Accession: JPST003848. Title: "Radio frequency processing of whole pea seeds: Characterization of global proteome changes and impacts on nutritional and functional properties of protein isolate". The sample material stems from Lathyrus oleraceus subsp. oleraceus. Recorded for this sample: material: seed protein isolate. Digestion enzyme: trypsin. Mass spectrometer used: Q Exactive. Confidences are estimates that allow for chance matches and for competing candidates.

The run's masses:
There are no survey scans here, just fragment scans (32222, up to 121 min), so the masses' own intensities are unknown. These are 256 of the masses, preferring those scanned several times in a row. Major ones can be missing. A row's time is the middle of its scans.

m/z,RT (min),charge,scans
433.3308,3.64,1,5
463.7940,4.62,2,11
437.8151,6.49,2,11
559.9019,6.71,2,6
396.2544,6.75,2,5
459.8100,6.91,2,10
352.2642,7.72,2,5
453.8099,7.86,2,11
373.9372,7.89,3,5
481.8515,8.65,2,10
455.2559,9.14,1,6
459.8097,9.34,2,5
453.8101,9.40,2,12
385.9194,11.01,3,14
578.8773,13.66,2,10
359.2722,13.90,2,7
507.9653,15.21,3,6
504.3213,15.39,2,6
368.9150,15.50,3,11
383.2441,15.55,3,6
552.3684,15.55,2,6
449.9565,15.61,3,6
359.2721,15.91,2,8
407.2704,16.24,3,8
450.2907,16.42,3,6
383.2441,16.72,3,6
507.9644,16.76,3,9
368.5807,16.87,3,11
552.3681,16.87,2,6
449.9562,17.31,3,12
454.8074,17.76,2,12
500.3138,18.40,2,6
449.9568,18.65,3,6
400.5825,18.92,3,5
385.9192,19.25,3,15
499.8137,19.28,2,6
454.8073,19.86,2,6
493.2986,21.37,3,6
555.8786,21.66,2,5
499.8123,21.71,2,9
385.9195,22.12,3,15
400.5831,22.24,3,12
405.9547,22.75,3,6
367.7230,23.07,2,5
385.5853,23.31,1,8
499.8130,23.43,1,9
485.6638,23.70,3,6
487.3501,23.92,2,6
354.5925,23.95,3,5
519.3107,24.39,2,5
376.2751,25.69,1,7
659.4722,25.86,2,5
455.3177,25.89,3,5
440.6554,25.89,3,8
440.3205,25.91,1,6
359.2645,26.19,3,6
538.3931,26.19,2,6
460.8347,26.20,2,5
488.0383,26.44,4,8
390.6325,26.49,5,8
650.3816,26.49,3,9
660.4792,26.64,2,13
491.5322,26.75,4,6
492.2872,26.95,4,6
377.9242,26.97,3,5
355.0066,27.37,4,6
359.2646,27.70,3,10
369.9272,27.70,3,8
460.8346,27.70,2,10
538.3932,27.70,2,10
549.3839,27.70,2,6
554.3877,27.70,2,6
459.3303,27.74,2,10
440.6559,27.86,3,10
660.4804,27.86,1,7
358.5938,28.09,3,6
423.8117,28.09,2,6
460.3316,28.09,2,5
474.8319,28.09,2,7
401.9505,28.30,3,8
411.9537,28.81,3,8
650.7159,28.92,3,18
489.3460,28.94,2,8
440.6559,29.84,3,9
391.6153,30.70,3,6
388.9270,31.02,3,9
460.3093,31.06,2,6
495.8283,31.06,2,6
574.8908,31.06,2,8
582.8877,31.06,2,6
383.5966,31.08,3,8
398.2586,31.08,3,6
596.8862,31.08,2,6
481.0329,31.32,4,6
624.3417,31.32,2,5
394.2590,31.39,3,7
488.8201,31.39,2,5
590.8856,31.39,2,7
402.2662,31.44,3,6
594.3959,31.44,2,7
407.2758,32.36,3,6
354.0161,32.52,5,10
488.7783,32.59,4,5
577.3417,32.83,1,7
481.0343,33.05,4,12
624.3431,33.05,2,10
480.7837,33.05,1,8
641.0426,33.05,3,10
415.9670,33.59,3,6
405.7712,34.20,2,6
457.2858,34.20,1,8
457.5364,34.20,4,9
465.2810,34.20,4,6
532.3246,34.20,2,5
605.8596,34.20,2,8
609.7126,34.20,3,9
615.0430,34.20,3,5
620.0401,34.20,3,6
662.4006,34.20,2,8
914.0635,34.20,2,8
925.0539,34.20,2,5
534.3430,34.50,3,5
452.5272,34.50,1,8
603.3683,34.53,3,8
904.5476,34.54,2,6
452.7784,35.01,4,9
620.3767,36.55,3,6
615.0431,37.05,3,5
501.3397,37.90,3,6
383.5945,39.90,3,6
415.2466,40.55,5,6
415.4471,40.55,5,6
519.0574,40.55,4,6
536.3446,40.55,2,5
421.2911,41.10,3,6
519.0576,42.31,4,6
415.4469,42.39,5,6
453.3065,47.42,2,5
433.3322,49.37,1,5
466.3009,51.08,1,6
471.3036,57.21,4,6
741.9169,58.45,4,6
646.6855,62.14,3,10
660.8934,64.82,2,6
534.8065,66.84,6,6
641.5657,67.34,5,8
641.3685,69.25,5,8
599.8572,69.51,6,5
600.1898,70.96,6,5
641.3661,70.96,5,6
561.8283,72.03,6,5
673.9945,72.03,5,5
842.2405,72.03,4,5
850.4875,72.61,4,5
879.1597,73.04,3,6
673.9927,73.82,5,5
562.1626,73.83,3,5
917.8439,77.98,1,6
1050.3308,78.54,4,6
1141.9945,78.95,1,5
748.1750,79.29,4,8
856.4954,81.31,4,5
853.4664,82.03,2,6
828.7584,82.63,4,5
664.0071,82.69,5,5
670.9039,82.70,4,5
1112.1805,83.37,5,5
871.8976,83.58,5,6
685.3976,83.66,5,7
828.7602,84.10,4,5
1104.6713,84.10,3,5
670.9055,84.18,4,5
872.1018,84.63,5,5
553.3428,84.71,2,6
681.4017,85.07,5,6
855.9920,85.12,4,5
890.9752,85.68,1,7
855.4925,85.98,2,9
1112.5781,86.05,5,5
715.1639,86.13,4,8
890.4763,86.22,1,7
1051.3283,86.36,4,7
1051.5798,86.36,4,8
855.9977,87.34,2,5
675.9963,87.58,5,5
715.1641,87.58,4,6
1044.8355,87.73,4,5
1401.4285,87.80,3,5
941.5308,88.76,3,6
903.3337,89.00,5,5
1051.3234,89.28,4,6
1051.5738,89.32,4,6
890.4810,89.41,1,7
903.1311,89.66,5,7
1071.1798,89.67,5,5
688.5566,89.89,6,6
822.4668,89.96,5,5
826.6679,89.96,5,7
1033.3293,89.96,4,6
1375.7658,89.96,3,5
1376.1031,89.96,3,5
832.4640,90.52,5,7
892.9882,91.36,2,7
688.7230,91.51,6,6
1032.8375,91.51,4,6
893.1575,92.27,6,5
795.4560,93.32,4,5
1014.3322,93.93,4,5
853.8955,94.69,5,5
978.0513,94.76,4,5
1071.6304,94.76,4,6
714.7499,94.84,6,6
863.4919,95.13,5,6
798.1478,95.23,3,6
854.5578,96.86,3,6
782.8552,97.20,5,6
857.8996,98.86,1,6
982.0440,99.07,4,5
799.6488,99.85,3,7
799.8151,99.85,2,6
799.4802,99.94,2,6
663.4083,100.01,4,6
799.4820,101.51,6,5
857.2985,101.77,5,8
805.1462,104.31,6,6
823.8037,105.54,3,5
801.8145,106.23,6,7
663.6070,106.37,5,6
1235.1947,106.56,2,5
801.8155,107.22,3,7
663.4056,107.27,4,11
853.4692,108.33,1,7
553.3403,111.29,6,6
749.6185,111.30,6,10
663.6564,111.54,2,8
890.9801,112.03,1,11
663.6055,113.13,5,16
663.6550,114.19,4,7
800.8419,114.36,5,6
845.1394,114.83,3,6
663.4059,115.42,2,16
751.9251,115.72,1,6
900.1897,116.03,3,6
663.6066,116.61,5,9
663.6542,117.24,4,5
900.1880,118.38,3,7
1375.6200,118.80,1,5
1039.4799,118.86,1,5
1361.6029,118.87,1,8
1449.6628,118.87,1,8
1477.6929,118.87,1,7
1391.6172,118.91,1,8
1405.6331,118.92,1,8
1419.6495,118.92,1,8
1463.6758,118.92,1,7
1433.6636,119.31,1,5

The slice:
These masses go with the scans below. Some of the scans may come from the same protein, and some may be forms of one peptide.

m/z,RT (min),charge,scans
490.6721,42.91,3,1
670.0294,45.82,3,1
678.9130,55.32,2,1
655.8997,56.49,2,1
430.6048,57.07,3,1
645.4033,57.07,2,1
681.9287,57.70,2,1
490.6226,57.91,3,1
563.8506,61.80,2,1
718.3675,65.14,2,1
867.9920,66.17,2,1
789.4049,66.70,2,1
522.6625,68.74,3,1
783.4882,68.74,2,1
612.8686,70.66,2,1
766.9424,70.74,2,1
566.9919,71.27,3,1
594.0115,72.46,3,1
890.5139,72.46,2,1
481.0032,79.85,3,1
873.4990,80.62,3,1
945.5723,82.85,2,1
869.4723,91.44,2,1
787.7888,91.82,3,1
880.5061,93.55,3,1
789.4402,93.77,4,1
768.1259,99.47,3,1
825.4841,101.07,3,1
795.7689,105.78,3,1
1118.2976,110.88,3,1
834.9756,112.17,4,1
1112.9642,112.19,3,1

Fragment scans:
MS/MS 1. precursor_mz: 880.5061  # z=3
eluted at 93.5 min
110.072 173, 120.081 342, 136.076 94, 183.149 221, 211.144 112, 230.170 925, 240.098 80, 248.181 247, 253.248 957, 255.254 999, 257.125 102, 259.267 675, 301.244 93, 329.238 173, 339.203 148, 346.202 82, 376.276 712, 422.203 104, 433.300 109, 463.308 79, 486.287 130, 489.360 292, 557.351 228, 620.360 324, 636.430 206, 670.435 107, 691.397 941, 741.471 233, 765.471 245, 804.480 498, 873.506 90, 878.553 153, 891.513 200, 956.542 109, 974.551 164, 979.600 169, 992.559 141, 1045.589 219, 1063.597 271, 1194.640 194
Shortlist:
#1 [+229.1629]-VSGFALSTAMPIQQTIEFLK[+229.1629] - 99%
Peak labels:
120.081 imm F
183.149 internal PI-CO
211.144 internal PI
230.170 intact tag
257.125 internal QQ
301.244 a1
329.238 b1
339.203 internal PIQ
376.276 y1
489.360 y2
620.360 b4
636.430 y3
691.397 b5
765.471 y4
804.480 b6
873.506 b7-H2O
878.553 y5
891.513 b7
974.551 b8-H2O
979.600 y6
992.559 b8
1045.589 b9-H2O
1063.597 b9
1194.640 b10

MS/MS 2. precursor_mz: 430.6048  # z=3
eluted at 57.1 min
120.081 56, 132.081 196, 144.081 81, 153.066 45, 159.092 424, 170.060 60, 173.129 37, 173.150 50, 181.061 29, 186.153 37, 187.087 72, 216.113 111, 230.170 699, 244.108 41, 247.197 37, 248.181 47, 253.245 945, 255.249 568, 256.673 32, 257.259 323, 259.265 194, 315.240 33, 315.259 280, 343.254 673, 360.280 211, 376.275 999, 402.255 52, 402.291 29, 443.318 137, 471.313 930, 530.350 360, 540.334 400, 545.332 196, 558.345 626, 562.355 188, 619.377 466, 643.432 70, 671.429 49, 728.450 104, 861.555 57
Shortlist:
#1 [+229.1629]-LQSLGWK[+229.1629] - 99%
Peak labels:
159.092 imm W
216.113 internal GW-CO
230.170 intact tag
244.108 internal GW
315.259 a1
343.254 b1
376.275 y1
443.318 a2
471.313 b2
530.350 a3
540.334 b3-H2O
545.332 y2-NH3
558.345 b3
562.355 y2
619.377 y3
643.432 a4
671.429 b4
728.450 b5

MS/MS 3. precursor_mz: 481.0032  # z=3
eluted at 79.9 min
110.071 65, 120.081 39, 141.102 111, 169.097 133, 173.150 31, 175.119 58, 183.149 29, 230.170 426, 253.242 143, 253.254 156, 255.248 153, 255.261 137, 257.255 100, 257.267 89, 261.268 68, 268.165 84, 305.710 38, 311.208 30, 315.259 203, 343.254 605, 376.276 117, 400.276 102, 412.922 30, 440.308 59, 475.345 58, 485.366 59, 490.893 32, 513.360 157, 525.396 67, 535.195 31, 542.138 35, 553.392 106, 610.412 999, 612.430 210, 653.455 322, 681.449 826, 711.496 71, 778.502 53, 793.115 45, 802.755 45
Shortlist:
#1 [+229.1629]-LGLVVLAAVK[+229.1629] - 90%
Peak labels:
230.170 intact tag
315.259 a1
343.254 b1
376.276 y1
400.276 b2
475.345 y2
485.366 a3
513.360 b3
612.430 b4
711.496 b5

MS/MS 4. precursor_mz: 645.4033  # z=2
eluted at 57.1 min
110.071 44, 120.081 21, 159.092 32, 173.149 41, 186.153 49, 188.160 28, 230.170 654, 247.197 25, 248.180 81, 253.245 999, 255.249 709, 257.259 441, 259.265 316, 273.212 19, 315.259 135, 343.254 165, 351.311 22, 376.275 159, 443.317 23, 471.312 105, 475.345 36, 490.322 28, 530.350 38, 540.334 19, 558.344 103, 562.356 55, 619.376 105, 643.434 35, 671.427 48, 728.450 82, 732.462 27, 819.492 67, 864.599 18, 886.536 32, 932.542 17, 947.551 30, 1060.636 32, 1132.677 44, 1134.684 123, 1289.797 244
The same neutral mass as scan 2, at another charge and at about the same time. The peaks in common include scan 2's b1, b2, b3, b4, b5, y1, y2 and y3.
Shortlist:
#1 [+229.1629]-LQSLGWK[+229.1629] - 99%
Peak labels:
159.092 imm W
230.170 intact tag
315.259 a1
343.254 b1
376.275 y1
443.317 a2
471.312 b2
530.350 a3
540.334 b3-H2O
558.344 b3
562.356 y2
619.376 y3
643.434 a4
671.427 b4
728.450 b5
732.462 y4
819.492 y5
947.551 y6
1289.797 precursor

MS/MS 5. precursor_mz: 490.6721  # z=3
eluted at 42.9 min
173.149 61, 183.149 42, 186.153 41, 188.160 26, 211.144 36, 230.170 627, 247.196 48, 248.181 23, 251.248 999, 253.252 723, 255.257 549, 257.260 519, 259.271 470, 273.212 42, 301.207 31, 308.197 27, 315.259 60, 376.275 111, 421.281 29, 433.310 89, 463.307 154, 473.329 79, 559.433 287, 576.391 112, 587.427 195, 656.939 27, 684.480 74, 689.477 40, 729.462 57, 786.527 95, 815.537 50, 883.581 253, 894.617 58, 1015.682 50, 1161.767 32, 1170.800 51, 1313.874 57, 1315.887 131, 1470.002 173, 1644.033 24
Shortlist:
#1 [+229.1629]-K[+229.1629]PPLISK[+229.1629] - 99%
Peak labels:
230.170 intact tag
308.197 internal PPL
376.275 y1
421.281 internal PPLI
463.307 y2
559.433 a1
576.391 y3
587.427 b1
684.480 b2
689.477 y4
786.527 y5
883.581 y6
894.617 b4
1470.002 precursor

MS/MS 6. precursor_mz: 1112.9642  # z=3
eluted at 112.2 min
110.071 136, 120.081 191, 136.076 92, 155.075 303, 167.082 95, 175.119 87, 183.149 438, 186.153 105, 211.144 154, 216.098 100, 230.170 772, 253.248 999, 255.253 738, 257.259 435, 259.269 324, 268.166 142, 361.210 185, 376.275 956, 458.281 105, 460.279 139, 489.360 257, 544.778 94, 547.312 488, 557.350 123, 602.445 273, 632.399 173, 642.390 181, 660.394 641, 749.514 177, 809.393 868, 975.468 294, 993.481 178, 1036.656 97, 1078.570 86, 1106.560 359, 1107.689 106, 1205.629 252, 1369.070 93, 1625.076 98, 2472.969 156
Shortlist:
#1 [+229.1629]-MVSIC[+45.9877]PSLVLGPILQSTTNASSLFLIK[+229.1629] - 90%
Peak labels:
120.081 imm F
183.149 internal PI-CO
211.144 internal PI
216.098 internal QS
230.170 intact tag
268.166 internal LGP
361.210 b1
376.275 y1
460.279 b2
489.360 y2
547.312 b3
602.445 y3
632.399 a4
642.390 b4-H2O
660.394 b4
749.514 y4
809.393 b5
975.468 b7-H2O
993.481 b7
1036.656 y7
1078.570 a8
1106.560 b8
1107.689 y8
1205.629 b9

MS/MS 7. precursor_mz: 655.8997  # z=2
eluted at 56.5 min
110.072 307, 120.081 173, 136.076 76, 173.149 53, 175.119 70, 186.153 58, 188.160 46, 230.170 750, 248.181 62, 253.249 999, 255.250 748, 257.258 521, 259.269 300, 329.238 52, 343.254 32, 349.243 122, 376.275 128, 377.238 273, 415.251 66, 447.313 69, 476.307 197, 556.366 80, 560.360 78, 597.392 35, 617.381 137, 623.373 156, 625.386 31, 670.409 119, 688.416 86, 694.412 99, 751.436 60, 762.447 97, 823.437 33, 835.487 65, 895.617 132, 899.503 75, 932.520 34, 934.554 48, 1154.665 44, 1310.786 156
Shortlist:
#1 [+229.1629]-FVFAGPSK[+229.1629] - 99%
Peak labels:
120.081 imm F
230.170 intact tag
349.243 a1
376.275 y1
377.238 b1
476.307 b2
560.360 y3
617.381 y4
623.373 b3
670.409 y5-H2O
688.416 y5
694.412 b4
751.436 b5
835.487 y6
934.554 y7
1310.786 precursor

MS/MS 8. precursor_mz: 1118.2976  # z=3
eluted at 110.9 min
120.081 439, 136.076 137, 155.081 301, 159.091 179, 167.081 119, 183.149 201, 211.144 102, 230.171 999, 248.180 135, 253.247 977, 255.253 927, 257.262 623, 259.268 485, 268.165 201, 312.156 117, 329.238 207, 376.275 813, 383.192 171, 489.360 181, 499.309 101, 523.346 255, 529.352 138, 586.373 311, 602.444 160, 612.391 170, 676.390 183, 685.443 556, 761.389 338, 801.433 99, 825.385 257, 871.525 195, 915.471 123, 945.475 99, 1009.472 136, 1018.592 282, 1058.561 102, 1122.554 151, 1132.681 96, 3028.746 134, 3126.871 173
Relative to scan 6, the neutral mass is about 16.00 Da heavier. The peaks in common include scan 6's y1, y2 and y3. Moved by the same mass: scan 6's b4 to 676.390, b5 to 825.385, b7 to 1009.472, b8 to 1122.554.
Shortlist:
#1 [+229.1629]-M[+15.9949]VSIC[+45.9877]PSLVLGPILQSTTNASSLFLIK[+229.1629] - 90%
Peak labels:
120.081 imm F
230.171 intact tag
268.165 internal LGP
376.275 y1
489.360 y2
499.309 b3-CH4SO
602.444 y3
612.391 b4-CH4SO
676.390 b4
761.389 b5-CH4SO
825.385 b5
945.475 b7-CH4SO
1009.472 b7
1058.561 b8-CH4SO
1122.554 b8

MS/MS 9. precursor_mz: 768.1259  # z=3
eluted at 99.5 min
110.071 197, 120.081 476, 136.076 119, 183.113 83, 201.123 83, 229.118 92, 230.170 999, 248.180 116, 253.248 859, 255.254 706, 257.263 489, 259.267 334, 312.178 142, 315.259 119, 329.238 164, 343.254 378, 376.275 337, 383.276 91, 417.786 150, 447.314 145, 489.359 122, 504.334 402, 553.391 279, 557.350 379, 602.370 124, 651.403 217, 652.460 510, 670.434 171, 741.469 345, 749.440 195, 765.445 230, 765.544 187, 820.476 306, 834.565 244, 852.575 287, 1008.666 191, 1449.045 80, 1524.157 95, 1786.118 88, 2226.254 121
Shortlist:
#1 [+229.1629]-IPLVLSVGALDMVNFGAK[+229.1629] - 99%
Peak labels:
120.081 imm F
230.170 intact tag
315.259 a1
343.254 b1
376.275 y1
447.314 y2
504.334 y3
553.391 b3
651.403 y4
652.460 b4
765.445 y5
765.544 b5
834.565 b6-H2O
852.575 b6
1008.666 b8

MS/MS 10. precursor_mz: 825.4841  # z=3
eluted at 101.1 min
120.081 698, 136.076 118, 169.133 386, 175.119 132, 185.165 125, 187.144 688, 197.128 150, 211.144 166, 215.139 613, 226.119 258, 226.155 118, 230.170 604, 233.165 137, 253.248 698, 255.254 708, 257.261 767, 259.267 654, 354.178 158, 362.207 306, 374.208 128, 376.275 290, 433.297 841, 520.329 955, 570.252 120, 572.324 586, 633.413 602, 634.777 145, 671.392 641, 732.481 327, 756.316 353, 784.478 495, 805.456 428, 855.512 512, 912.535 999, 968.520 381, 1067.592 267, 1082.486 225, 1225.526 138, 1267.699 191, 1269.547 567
Shortlist:
#1 [+229.1629]-NIDVLAGPVVSLVYPLYASVR - 99%
Peak labels:
136.076 imm Y
175.119 y1
226.119 internal AGP
230.170 intact tag
374.208 internal YPL
572.324 b3
671.392 b4
784.478 b5
805.456 y7
855.512 b6
912.535 b7
968.520 y8
1067.592 y9
1267.699 y11

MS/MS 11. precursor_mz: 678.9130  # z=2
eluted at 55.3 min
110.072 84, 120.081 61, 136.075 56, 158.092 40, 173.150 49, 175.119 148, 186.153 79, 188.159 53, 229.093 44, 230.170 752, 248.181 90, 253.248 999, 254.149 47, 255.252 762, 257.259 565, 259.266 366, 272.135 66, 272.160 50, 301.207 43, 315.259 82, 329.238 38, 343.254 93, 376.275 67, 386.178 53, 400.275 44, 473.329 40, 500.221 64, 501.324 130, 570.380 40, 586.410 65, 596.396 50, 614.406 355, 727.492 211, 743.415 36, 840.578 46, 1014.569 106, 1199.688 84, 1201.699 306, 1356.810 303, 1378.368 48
Shortlist:
#1 [+229.1629]-LGTLLINNNR - 99%
Peak labels:
158.092 y1-NH3
175.119 y1
230.170 intact tag
254.149 internal GTL-H2O
272.135 y2-NH3
272.160 internal GTL
315.259 a1
343.254 b1
386.178 y3-NH3
400.275 b2
473.329 a3
500.221 y4-NH3
501.324 b3
586.410 a4
596.396 b4-H2O
614.406 b4
727.492 b5
743.415 y6
840.578 b6
1014.569 y9
1356.810 precursor

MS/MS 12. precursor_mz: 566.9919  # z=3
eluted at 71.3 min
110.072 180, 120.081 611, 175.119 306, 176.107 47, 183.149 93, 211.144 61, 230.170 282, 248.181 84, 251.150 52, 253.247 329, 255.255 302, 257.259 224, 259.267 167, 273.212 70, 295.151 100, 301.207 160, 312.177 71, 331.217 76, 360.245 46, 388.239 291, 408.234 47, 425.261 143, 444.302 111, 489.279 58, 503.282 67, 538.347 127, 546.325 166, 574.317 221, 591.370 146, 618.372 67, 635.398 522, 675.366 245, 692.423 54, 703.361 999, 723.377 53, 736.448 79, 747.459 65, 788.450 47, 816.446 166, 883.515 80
Shortlist:
#1 [+229.1629]-ASWEIFTPLLHR - 99%
Peak labels:
110.072 imm H
120.081 imm F
175.119 y1
183.149 internal PL-CO
211.144 internal PL
230.170 intact tag
251.150 internal LH
273.212 a1
295.151 y2-NH3
301.207 b1
312.177 y2
360.245 a2
388.239 b2
408.234 y3-NH3
425.261 y3
538.347 y4
546.325 a3
574.317 b3
618.372 y5-NH3
635.398 y5
675.366 a4
703.361 b4
736.448 y6
788.450 a5
816.446 b5
883.515 y7

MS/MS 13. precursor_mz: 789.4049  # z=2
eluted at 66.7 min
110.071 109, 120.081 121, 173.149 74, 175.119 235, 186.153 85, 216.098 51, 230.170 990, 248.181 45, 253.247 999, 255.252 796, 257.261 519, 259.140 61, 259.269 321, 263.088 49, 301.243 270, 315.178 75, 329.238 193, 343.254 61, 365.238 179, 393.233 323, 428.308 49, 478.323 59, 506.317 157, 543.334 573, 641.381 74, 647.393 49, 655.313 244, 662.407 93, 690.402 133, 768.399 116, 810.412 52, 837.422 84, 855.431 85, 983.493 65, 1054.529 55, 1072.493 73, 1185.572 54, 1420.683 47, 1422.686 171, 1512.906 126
Shortlist:
#1 [+229.1629]-YIC[+45.9877]ISQAFTTR - 90%
Peak labels:
120.081 imm F
175.119 y1
230.170 intact tag
259.140 y2-NH3
365.238 a1
393.233 b1
478.323 a2
506.317 b2
655.313 b3
768.399 b4
810.412 y7
837.422 b5-H2O
855.431 b5
983.493 b6
1054.529 b7
1072.493 y9
1185.572 y10

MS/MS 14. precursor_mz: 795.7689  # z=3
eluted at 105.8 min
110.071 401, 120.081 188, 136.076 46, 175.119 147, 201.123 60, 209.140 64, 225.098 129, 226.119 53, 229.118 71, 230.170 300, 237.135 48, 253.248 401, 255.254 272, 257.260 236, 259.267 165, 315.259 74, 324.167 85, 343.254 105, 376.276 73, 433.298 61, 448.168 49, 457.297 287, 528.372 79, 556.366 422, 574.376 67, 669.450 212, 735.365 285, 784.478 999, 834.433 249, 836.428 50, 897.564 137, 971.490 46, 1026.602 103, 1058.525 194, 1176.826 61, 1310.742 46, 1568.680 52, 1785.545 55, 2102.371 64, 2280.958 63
Shortlist:
#1 [+229.1629]-INVIDIESTLSHVC[+45.9877]QAVLR - 90%
Peak labels:
110.071 imm H
175.119 y1
201.123 internal LS
209.140 internal HV-CO
225.098 internal SH
229.118 internal ID
230.170 intact tag
237.135 internal HV
315.259 a1
324.167 internal SHV
343.254 b1
448.168 internal VC[+45.9877]QA
457.297 b2
528.372 a3
556.366 b3
669.450 b4
735.365 y6
784.478 b5
834.433 y7
897.564 b6
971.490 y8
1026.602 b7
1058.525 y9
1310.742 b10-NH3

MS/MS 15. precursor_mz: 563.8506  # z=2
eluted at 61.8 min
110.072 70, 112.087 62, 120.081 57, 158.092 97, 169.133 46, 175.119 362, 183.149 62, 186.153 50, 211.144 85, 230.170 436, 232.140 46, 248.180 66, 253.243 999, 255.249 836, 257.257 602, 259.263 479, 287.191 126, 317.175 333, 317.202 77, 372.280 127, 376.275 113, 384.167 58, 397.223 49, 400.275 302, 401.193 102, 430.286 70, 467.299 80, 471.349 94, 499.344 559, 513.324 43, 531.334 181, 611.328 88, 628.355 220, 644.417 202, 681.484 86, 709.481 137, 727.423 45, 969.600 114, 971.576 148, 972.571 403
Shortlist:
#1 [+229.1629]-GLVPLWGR - 99%
Peak labels:
112.087 imm R-NH3
158.092 y1-NH3
175.119 y1
230.170 intact tag
232.140 y2
287.191 b1
372.280 a2
397.223 internal PLW
400.275 b2
401.193 y3-NH3
471.349 a3
499.344 b3
611.328 y5-NH3
628.355 y5
681.484 a5
709.481 b5
727.423 y6

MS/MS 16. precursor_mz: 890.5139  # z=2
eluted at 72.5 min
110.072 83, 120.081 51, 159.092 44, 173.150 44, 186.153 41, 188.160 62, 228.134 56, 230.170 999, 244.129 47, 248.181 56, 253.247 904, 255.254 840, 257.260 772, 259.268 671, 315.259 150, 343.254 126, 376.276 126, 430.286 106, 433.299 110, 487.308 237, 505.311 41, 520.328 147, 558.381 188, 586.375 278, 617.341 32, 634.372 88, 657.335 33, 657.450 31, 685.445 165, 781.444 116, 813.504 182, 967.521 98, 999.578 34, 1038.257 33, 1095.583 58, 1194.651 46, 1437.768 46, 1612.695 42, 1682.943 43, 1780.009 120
Shortlist:
#1 [+229.1629]-ISGVVQWFNSGK[+229.1629] - 99%
Peak labels:
120.081 imm F
159.092 imm W
230.170 intact tag
244.129 internal SGV
315.259 a1
343.254 b1
376.276 y1
430.286 b2
433.299 y2
487.308 b3
520.328 y3
558.381 a4
586.375 b4
617.341 y4-NH3
634.372 y4
657.450 a5
685.445 b5
781.444 y5
813.504 b6
967.521 y6
999.578 b7
1095.583 y7
1194.651 y8
1437.768 y11
1780.009 precursor

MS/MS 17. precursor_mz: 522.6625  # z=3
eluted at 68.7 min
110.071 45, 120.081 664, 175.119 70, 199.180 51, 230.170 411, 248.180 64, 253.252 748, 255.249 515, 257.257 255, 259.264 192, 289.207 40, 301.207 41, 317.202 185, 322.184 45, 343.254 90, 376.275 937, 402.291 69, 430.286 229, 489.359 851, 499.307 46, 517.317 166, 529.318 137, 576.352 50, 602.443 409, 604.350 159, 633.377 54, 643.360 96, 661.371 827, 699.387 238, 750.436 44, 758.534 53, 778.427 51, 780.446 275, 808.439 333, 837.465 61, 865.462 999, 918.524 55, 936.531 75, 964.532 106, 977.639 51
Shortlist:
#1 [+229.1629]-SISSGFGVLLK[+229.1629] - 99%
Peak labels:
120.081 imm F
230.170 intact tag
289.207 a1
317.202 b1
376.275 y1
402.291 a2
430.286 b2
489.359 y2
499.307 b3-H2O
517.317 b3
576.352 a4
602.443 y3
604.350 b4
633.377 a5
643.360 b5-H2O
661.371 b5
758.534 y5
780.446 a6
808.439 b6
837.465 a7
865.462 b7
936.531 a8
964.532 b8

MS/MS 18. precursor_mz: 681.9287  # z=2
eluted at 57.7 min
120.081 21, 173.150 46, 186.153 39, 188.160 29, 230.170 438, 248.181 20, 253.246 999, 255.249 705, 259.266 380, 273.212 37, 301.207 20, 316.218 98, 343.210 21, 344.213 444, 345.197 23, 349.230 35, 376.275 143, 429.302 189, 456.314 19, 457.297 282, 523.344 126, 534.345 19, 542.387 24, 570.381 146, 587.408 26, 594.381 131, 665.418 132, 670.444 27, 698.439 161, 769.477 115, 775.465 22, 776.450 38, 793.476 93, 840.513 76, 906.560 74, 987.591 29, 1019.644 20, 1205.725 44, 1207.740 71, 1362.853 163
Shortlist:
#1 [+229.1629]-NLLPS[-18.0106]PPGK[+229.1629] - 85%
Peak labels:
230.170 intact tag
316.218 a1
344.213 b1
376.275 y1
429.302 a2
457.297 b2
542.387 a3
570.381 b3
775.465 y6-H2O
776.450 y6-NH3
793.476 y6
906.560 y7
1019.644 y8
1362.853 precursor

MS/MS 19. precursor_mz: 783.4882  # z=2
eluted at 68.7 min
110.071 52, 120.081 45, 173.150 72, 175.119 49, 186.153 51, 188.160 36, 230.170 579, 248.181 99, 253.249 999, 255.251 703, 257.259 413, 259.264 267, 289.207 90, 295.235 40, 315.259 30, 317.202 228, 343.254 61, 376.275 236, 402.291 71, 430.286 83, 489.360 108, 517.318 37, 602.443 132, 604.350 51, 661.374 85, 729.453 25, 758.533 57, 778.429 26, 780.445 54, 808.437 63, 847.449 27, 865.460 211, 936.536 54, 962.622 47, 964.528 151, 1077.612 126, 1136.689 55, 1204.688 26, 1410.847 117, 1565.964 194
Same neutral mass as scan 17, at another charge and at about the same time. Shared peaks include that scan's b5, b6, b7, b8, y1, y2, y3 and y5.
Shortlist:
#1 [+229.1629]-SISSGFGVLLK[+229.1629] - 99%
Peak labels:
120.081 imm F
230.170 intact tag
289.207 a1
317.202 b1
376.275 y1
402.291 a2
430.286 b2
489.360 y2
517.318 b3
602.443 y3
604.350 b4
661.374 b5
758.533 y5
780.445 a6
808.437 b6
847.449 b7-H2O
865.460 b7
936.536 a8
962.622 y7
964.528 b8
1077.612 b9
1136.689 y9
1565.964 precursor

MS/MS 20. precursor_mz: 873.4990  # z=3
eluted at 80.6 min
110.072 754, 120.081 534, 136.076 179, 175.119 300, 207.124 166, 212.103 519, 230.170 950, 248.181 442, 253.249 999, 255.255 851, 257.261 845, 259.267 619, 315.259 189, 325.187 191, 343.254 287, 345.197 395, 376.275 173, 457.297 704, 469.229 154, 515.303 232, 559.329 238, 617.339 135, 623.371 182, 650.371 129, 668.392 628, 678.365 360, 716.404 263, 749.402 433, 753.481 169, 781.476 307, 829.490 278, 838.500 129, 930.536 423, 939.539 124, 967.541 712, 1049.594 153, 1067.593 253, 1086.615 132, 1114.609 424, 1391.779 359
Shortlist:
#1 [+229.1629]-INPNIGEFLPNLHTLVLTNNR - 90%
Peak labels:
110.072 imm H
120.081 imm F
175.119 y1
212.103 internal NP
230.170 intact tag
315.259 a1
325.187 internal PNI
343.254 b1
457.297 b2
617.339 y5
668.392 b4
716.404 y6
753.481 a5
781.476 b5
829.490 y7
838.500 b6
930.536 y8
967.541 b7
1049.594 y9-H2O
1067.593 y9
1086.615 a8
1114.609 b8
1391.779 y12

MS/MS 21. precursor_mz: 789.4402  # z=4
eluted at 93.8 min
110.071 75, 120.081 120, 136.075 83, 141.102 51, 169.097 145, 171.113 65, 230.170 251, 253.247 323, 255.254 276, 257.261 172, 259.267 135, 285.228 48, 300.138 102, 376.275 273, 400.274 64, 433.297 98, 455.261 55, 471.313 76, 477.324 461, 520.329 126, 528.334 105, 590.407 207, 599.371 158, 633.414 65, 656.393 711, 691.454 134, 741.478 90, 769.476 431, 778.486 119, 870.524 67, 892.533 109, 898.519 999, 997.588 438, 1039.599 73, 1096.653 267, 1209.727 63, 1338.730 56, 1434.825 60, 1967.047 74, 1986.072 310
Shortlist:
#1 [+229.1629]-GLAGAGLEVVQYGLASTPAMFNSTLTK[+229.1629] - 99%
Peak labels:
120.081 imm F
136.075 imm Y
141.102 internal PA-CO
169.097 internal PA
171.113 internal GL
230.170 intact tag
300.138 internal PAM
376.275 y1
400.274 b2
471.313 b3
477.324 y2
528.334 b4
590.407 y3
599.371 b5
656.393 b6
691.454 y4
741.478 a7
769.476 b7
778.486 y5
870.524 a8
892.533 y6
898.519 b8
997.588 b9
1039.599 y7
1096.653 b10
1338.730 y10

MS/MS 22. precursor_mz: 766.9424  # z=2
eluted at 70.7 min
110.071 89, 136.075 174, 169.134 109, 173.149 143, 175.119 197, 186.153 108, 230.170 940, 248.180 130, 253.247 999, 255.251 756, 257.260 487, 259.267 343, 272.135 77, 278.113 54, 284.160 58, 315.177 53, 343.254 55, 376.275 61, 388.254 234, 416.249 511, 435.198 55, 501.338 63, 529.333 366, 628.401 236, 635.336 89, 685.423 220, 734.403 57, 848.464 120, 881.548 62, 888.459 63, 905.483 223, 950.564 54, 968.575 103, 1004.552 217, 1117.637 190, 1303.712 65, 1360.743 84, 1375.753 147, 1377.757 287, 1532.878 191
Shortlist:
#1 [+229.1629]-WLVGPVSLYNR - 99%
Peak labels:
136.075 imm Y
175.119 y1
230.170 intact tag
272.135 y2-NH3
284.160 internal PVS
388.254 a1
416.249 b1
435.198 y3-NH3
501.338 a2
529.333 b2
628.401 b3
685.423 b4
848.464 y7
881.548 b6
888.459 y8-NH3
905.483 y8
950.564 b7-H2O
968.575 b7
1004.552 y9
1117.637 y10
1532.878 precursor

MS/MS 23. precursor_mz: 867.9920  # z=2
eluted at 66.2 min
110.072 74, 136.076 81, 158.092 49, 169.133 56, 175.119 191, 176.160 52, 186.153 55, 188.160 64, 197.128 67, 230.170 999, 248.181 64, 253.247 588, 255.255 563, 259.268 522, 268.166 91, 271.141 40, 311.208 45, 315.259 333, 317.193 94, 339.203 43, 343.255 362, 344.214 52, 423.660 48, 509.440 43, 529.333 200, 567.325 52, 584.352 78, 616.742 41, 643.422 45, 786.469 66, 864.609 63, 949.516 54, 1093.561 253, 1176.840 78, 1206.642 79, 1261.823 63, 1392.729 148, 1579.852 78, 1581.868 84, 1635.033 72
Shortlist:
#1 [+229.1629]-IWLGSYTTPVAAAR - 99%
Peak labels:
136.076 imm Y
158.092 y1-NH3
175.119 y1
230.170 intact tag
268.166 internal PVA
315.259 a1
317.193 y3
339.203 internal PVAA
343.255 b1
529.333 b2
567.325 y6-NH3
584.352 y6
786.469 b5
1093.561 y11
1206.642 y12
1392.729 y13

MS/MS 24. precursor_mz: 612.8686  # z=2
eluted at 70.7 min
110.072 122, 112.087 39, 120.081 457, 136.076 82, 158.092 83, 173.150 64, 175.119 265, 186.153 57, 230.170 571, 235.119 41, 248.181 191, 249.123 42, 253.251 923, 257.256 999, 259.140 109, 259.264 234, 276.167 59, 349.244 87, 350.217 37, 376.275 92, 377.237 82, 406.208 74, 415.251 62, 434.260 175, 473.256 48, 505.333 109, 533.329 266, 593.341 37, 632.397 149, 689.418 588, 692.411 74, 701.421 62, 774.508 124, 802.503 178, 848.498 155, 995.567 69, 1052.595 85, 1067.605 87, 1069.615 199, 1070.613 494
Shortlist:
#1 [+229.1629]-FGVVGLFTR - 99%
Peak labels:
112.087 imm R-NH3
120.081 imm F
158.092 y1-NH3
175.119 y1
230.170 intact tag
259.140 y2-NH3
276.167 y2
349.244 a1
377.237 b1
406.208 y3-NH3
434.260 b2
505.333 a3
533.329 b3
593.341 y5
632.397 b4
689.418 b5
692.411 y6
774.508 a6
802.503 b6
848.498 y8

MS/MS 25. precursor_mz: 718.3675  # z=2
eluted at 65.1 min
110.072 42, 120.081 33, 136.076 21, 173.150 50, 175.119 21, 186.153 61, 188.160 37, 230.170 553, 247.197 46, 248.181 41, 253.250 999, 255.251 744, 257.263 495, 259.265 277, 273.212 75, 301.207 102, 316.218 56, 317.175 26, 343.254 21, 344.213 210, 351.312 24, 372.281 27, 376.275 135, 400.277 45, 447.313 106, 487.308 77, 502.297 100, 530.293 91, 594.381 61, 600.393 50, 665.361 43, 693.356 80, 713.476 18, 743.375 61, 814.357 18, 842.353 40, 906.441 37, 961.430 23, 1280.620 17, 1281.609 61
Shortlist:
#1 [+229.1629]-NWYC[+45.9877]FAK[+229.1629] - 90%
Peak labels:
120.081 imm F
136.076 imm Y
230.170 intact tag
316.218 a1
344.213 b1
376.275 y1
447.313 y2
502.297 a2
530.293 b2
594.381 y3
665.361 a3
693.356 b3
743.375 y4
814.357 a4
842.353 b4
906.441 y5

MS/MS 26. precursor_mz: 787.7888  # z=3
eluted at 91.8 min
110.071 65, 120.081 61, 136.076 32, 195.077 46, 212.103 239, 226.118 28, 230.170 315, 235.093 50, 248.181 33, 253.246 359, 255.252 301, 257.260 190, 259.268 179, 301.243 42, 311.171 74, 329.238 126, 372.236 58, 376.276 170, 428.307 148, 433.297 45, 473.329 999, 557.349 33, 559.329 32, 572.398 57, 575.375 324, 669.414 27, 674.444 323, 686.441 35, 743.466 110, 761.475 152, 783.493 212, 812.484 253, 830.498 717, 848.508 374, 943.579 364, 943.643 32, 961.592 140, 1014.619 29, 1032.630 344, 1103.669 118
Shortlist:
#1 [+229.1629]-VVFVSSIAAVC[+45.9877]INPNVPK[+229.1629] - 90%
Peak labels:
120.081 imm F
212.103 internal NP
230.170 intact tag
301.243 a1
311.171 internal PNV
329.238 b1
376.276 y1
428.307 b2
473.329 y2
572.398 y3
575.375 b3
669.414 y4-NH3
674.444 b4
686.441 y4
743.466 b5-H2O
761.475 b5
783.493 y5
830.498 b6-H2O
848.508 b6
943.579 b7-H2O
961.592 b7
1014.619 b8-H2O
1032.630 b8
1103.669 b9

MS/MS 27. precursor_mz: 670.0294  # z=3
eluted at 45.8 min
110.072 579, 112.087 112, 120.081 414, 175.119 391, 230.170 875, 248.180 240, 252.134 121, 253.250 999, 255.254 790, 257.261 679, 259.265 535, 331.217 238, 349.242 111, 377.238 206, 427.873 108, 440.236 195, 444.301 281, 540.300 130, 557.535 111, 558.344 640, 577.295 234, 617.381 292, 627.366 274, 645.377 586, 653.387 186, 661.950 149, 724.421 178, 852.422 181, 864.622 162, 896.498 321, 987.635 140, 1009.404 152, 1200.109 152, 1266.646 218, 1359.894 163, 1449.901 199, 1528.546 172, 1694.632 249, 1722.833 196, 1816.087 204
Shortlist:
#1 [+229.1629]-TINSPPGLFFQHAGHR - 99%
Peak labels:
110.072 imm H
112.087 imm R-NH3
120.081 imm F
175.119 y1
230.170 intact tag
252.134 internal PPG
331.217 b1
440.236 y4
444.301 b2
558.344 b3
577.295 y5
617.381 a4
627.366 b4-H2O
645.377 b4
724.421 b5-H2O
852.422 y7
896.498 b7
1266.646 y11

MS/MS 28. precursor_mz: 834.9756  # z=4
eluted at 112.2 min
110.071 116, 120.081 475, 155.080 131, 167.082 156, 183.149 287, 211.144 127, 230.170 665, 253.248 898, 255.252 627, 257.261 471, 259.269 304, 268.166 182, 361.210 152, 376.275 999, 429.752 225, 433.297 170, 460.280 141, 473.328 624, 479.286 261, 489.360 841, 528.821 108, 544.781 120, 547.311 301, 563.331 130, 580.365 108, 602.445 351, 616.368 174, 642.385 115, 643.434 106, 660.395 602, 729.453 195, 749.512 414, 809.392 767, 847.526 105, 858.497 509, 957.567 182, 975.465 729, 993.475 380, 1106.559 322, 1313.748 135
Same neutral mass as scan 6, at another charge and at about the same time. The peaks in common include that scan's b4, b5, b7, b8, y1, y2, y3 and y4.
Shortlist:
#1 [+229.1629]-MVSIC[+45.9877]PSLVLGPILQSTTNASSLFLIK[+229.1629] - 90%
Peak labels:
120.081 imm F
155.080 internal GP
183.149 internal PI-CO
211.144 internal PI
230.170 intact tag
268.166 internal LGP
361.210 b1
376.275 y1
460.280 b2
489.360 y2
547.311 b3
602.445 y3
642.385 b4-H2O
660.395 b4
749.512 y4
809.392 b5
975.465 b7-H2O
993.475 b7
1106.559 b8

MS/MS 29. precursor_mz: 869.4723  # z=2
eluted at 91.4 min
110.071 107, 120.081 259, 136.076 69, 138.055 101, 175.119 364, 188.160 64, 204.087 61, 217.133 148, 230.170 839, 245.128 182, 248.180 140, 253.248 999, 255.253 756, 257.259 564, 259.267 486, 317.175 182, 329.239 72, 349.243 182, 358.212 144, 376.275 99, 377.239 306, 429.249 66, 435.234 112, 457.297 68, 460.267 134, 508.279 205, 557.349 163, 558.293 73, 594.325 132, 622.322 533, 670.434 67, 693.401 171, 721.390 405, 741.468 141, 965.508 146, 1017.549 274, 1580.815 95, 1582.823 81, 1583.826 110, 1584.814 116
Shortlist:
#1 [+229.1629]-FMNVPFLAEWVR - 99%
Peak labels:
120.081 imm F
175.119 y1
230.170 intact tag
349.243 a1
358.212 internal PFL
377.239 b1
429.249 internal PFLA
460.267 y3
508.279 b2
558.293 internal PFLAE
594.325 a3
622.322 b3
721.390 b4
965.508 b6
1017.549 y8

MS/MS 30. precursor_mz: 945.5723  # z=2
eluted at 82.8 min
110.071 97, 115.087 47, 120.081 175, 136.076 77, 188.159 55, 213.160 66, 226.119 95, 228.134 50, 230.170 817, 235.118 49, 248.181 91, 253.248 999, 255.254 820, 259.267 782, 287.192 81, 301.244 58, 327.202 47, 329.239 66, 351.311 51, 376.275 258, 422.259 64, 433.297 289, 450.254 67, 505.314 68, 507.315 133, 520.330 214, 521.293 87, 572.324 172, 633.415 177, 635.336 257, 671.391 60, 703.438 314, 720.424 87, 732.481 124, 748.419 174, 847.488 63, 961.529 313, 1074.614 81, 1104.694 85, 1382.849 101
Shortlist:
#1 [+229.1629]-GYANLVNLIPVMK[+229.1629] - 99%
Peak labels:
136.076 imm Y
230.170 intact tag
287.192 b1
327.202 internal NLV
376.275 y1
422.259 a2
450.254 b2
507.315 y2
521.293 b3
635.336 b4
703.438 y4
720.424 a5
748.419 b5
847.488 b6
961.529 b7
1074.614 b8

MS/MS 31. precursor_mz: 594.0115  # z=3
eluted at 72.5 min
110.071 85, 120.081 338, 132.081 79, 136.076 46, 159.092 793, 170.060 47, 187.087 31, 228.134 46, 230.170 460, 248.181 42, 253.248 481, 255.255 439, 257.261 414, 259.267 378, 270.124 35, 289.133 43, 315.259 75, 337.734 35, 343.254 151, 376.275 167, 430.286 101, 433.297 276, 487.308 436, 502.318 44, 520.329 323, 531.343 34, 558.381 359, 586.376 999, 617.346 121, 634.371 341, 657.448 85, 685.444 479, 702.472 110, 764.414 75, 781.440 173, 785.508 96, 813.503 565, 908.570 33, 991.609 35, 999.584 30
Same neutral mass as scan 16, in a different charge state and at about the same time. The peaks in common include that scan's b5, b6, b7, y1, y2, y3, y4 and y5.
Shortlist:
#1 [+229.1629]-ISGVVQWFNSGK[+229.1629] - 99%
Peak labels:
120.081 imm F
159.092 imm W
228.134 internal VQ
230.170 intact tag
315.259 a1
343.254 b1
376.275 y1
430.286 b2
433.297 y2
487.308 b3
502.318 y3-H2O
520.329 y3
558.381 a4
586.376 b4
617.346 y4-NH3
634.371 y4
657.448 a5
685.444 b5
764.414 y5-NH3
781.440 y5
785.508 a6
813.503 b6
999.584 b7

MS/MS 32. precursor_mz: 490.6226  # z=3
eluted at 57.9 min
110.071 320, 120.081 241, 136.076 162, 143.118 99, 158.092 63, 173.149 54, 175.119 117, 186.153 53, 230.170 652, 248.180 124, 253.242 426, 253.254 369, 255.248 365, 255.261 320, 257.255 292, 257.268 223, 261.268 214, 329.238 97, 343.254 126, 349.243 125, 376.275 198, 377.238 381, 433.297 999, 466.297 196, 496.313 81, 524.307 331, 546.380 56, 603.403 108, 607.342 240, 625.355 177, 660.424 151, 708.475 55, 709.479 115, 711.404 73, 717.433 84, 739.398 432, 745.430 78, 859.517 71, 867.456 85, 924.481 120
Shortlist:
#1 [+229.1629]-FFTNAGGLGK[+229.1629] - 99%
Peak labels:
120.081 imm F
230.170 intact tag
349.243 a1
376.275 y1
377.238 b1
433.297 y2
496.313 a2
524.307 b2
546.380 y3
603.403 y4
607.342 b3-H2O
625.355 b3
660.424 y5
711.404 a4
739.398 b4
867.456 b6
924.481 b7

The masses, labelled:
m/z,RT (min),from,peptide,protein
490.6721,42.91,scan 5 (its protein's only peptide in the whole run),[+229.1629]-K[+229.1629]PPLISK[+229.1629],Uncharacterized protein (A0A9D5API2) (rests on one peptide)
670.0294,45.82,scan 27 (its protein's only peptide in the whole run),[+229.1629]-TINSPPGLFFQHAGHR,FVE (rests on one peptide)
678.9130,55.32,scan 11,[+229.1629]-LGTLLINNNR,U2A'/phosphoprotein 32 family A C-terminal domain-containing protein (A0A9D5BEG5)
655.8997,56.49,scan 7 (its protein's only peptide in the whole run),[+229.1629]-FVFAGPSK[+229.1629],Patellin-3 (A0A9D4ZUE2) (rests on one peptide)
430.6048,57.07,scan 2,[+229.1629]-LQSLGWK[+229.1629],NAD-dependent epimerase/dehydratase domain-containing protein (A0A9D4VZ76)
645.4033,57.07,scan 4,[+229.1629]-LQSLGWK[+229.1629],NAD-dependent epimerase/dehydratase domain-containing protein (A0A9D4VZ76)
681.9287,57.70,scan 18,[+229.1629]-NLLPS[-18.0106]PPGK[+229.1629],"phosphoglucomutase (alpha-D-glucose-1,6-bisphosphate-dependent) (A0A9D5A9R0)"
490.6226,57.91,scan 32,[+229.1629]-FFTNAGGLGK[+229.1629],"phosphoglucomutase (alpha-D-glucose-1,6-bisphosphate-dependent) (A0A9D5A9R0)"
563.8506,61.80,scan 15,[+229.1629]-GLVPLWGR,Mitochondrial phosphate carrier protein 3 (A0A9D5AZK3)
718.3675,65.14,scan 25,[+229.1629]-NWYC[+45.9877]FAK[+229.1629],NAD-dependent epimerase/dehydratase domain-containing protein (A0A9D4VZ76)
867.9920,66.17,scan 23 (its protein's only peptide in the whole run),[+229.1629]-IWLGSYTTPVAAAR,AP2/ERF domain-containing protein (A0A9D4WK23) (rests on one peptide)
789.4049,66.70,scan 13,[+229.1629]-YIC[+45.9877]ISQAFTTR,NAD-dependent epimerase/dehydratase domain-containing protein (A0A9D4VZ76)
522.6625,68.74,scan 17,[+229.1629]-SISSGFGVLLK[+229.1629],Mitochondrial phosphate carrier protein 3 (A0A9D5AZK3)
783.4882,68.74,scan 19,[+229.1629]-SISSGFGVLLK[+229.1629],Mitochondrial phosphate carrier protein 3 (A0A9D5AZK3)
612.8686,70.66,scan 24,[+229.1629]-FGVVGLFTR,Mitochondrial phosphate carrier protein 3 (A0A9D5AZK3)
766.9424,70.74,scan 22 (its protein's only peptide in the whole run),[+229.1629]-WLVGPVSLYNR,Glycosyltransferase (A0A1U9W136) (rests on one peptide)
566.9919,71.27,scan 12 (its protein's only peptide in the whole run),[+229.1629]-ASWEIFTPLLHR,Glucose-6-phosphate 1-dehydrogenase (A0A9D5BGY4) (rests on one peptide)
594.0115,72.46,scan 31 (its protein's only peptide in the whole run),[+229.1629]-ISGVVQWFNSGK[+229.1629],Uncharacterized protein (A0A9D4XEL4) (rests on one peptide)
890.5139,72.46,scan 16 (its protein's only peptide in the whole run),[+229.1629]-ISGVVQWFNSGK[+229.1629],Uncharacterized protein (A0A9D4XEL4) (rests on one peptide)
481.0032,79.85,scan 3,[+229.1629]-LGLVVLAAVK[+229.1629],"phosphoglucomutase (alpha-D-glucose-1,6-bisphosphate-dependent) (A0A9D5A9R0)"
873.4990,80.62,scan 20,[+229.1629]-INPNIGEFLPNLHTLVLTNNR,U2A'/phosphoprotein 32 family A C-terminal domain-containing protein (A0A9D5BEG5)
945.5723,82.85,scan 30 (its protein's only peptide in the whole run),[+229.1629]-GYANLVNLIPVMK[+229.1629],Stress-response A/B barrel domain-containing protein hs1 (A0A9D4XAP0) (rests on one peptide)
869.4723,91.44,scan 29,[+229.1629]-FMNVPFLAEWVR,J domain-containing protein (A0A9D5ATJ2)
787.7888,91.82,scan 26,[+229.1629]-VVFVSSIAAVC[+45.9877]INPNVPK[+229.1629],NAD-dependent epimerase/dehydratase domain-containing protein (A0A9D4VZ76)
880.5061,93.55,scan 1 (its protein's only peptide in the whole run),[+229.1629]-VSGFALSTAMPIQQTIEFLK[+229.1629],Sucrose-phosphate synthase (A0A9D4WY42) (rests on one peptide)
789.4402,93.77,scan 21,[+229.1629]-GLAGAGLEVVQYGLASTPAMFNSTLTK[+229.1629],"phosphoglucomutase (alpha-D-glucose-1,6-bisphosphate-dependent) (A0A9D5A9R0)"
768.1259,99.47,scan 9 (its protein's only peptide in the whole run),[+229.1629]-IPLVLSVGALDMVNFGAK[+229.1629],ToMV susceptible protein tm-1(GCR26) (A0A9D4XC46) (rests on one peptide)
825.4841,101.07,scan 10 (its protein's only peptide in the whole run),[+229.1629]-NIDVLAGPVVSLVYPLYASVR,HVA22-like protein (A0A9D4XC91) (rests on one peptide)
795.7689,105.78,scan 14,[+229.1629]-INVIDIESTLSHVC[+45.9877]QAVLR,J domain-containing protein (A0A9D5ATJ2)
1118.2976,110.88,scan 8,[+229.1629]-M[+15.9949]VSIC[+45.9877]PSLVLGPILQSTTNASSLFLIK[+229.1629],NAD-dependent epimerase/dehydratase domain-containing protein (A0A9D4VZ76)
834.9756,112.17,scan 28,[+229.1629]-MVSIC[+45.9877]PSLVLGPILQSTTNASSLFLIK[+229.1629],NAD-dependent epimerase/dehydratase domain-containing protein (A0A9D4VZ76)
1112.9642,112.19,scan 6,[+229.1629]-MVSIC[+45.9877]PSLVLGPILQSTTNASSLFLIK[+229.1629],NAD-dependent epimerase/dehydratase domain-containing protein (A0A9D4VZ76)

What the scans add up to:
- Scans 2, 4, 6, 8, 13, 25, 26 and 28: 5 peptides of NAD-dependent epimerase/dehydratase domain-containing protein (KIW84_076980, A0A9D4VZ76). These scans cover residues 125-142, 162-168, 186-212, 249-259 and 292-298 of its 324 residues.
- Scans 3, 18, 21 and 32: 4 peptides of phosphoglucomutase (alpha-D-glucose-1,6-bisphosphate-dependent) (KIW84_064953, A0A9D5A9R0). These scans cover residues 39-47, 167-193, 221-230 and 593-602 of its 618 residues.
- Scans 11 and 20: 2 peptides of U2A'/phosphoprotein 32 family A C-terminal domain-containing protein (KIW84_011342, A0A9D5BEG5). These scans cover residues 104-113 and 117-137 of its 318 residues.
- Scans 14 and 29: 2 peptides of J domain-containing protein (KIW84_044909, A0A9D5ATJ2). These scans cover residues 203-214 and 271-289 of its 339 residues.
- Scans 15, 17, 19 and 24: 3 peptides of Mitochondrial phosphate carrier protein 3 (KIW84_033143, A0A9D5AZK3). These scans cover residues 109-119, 226-233 and 313-321 of its 365 residues.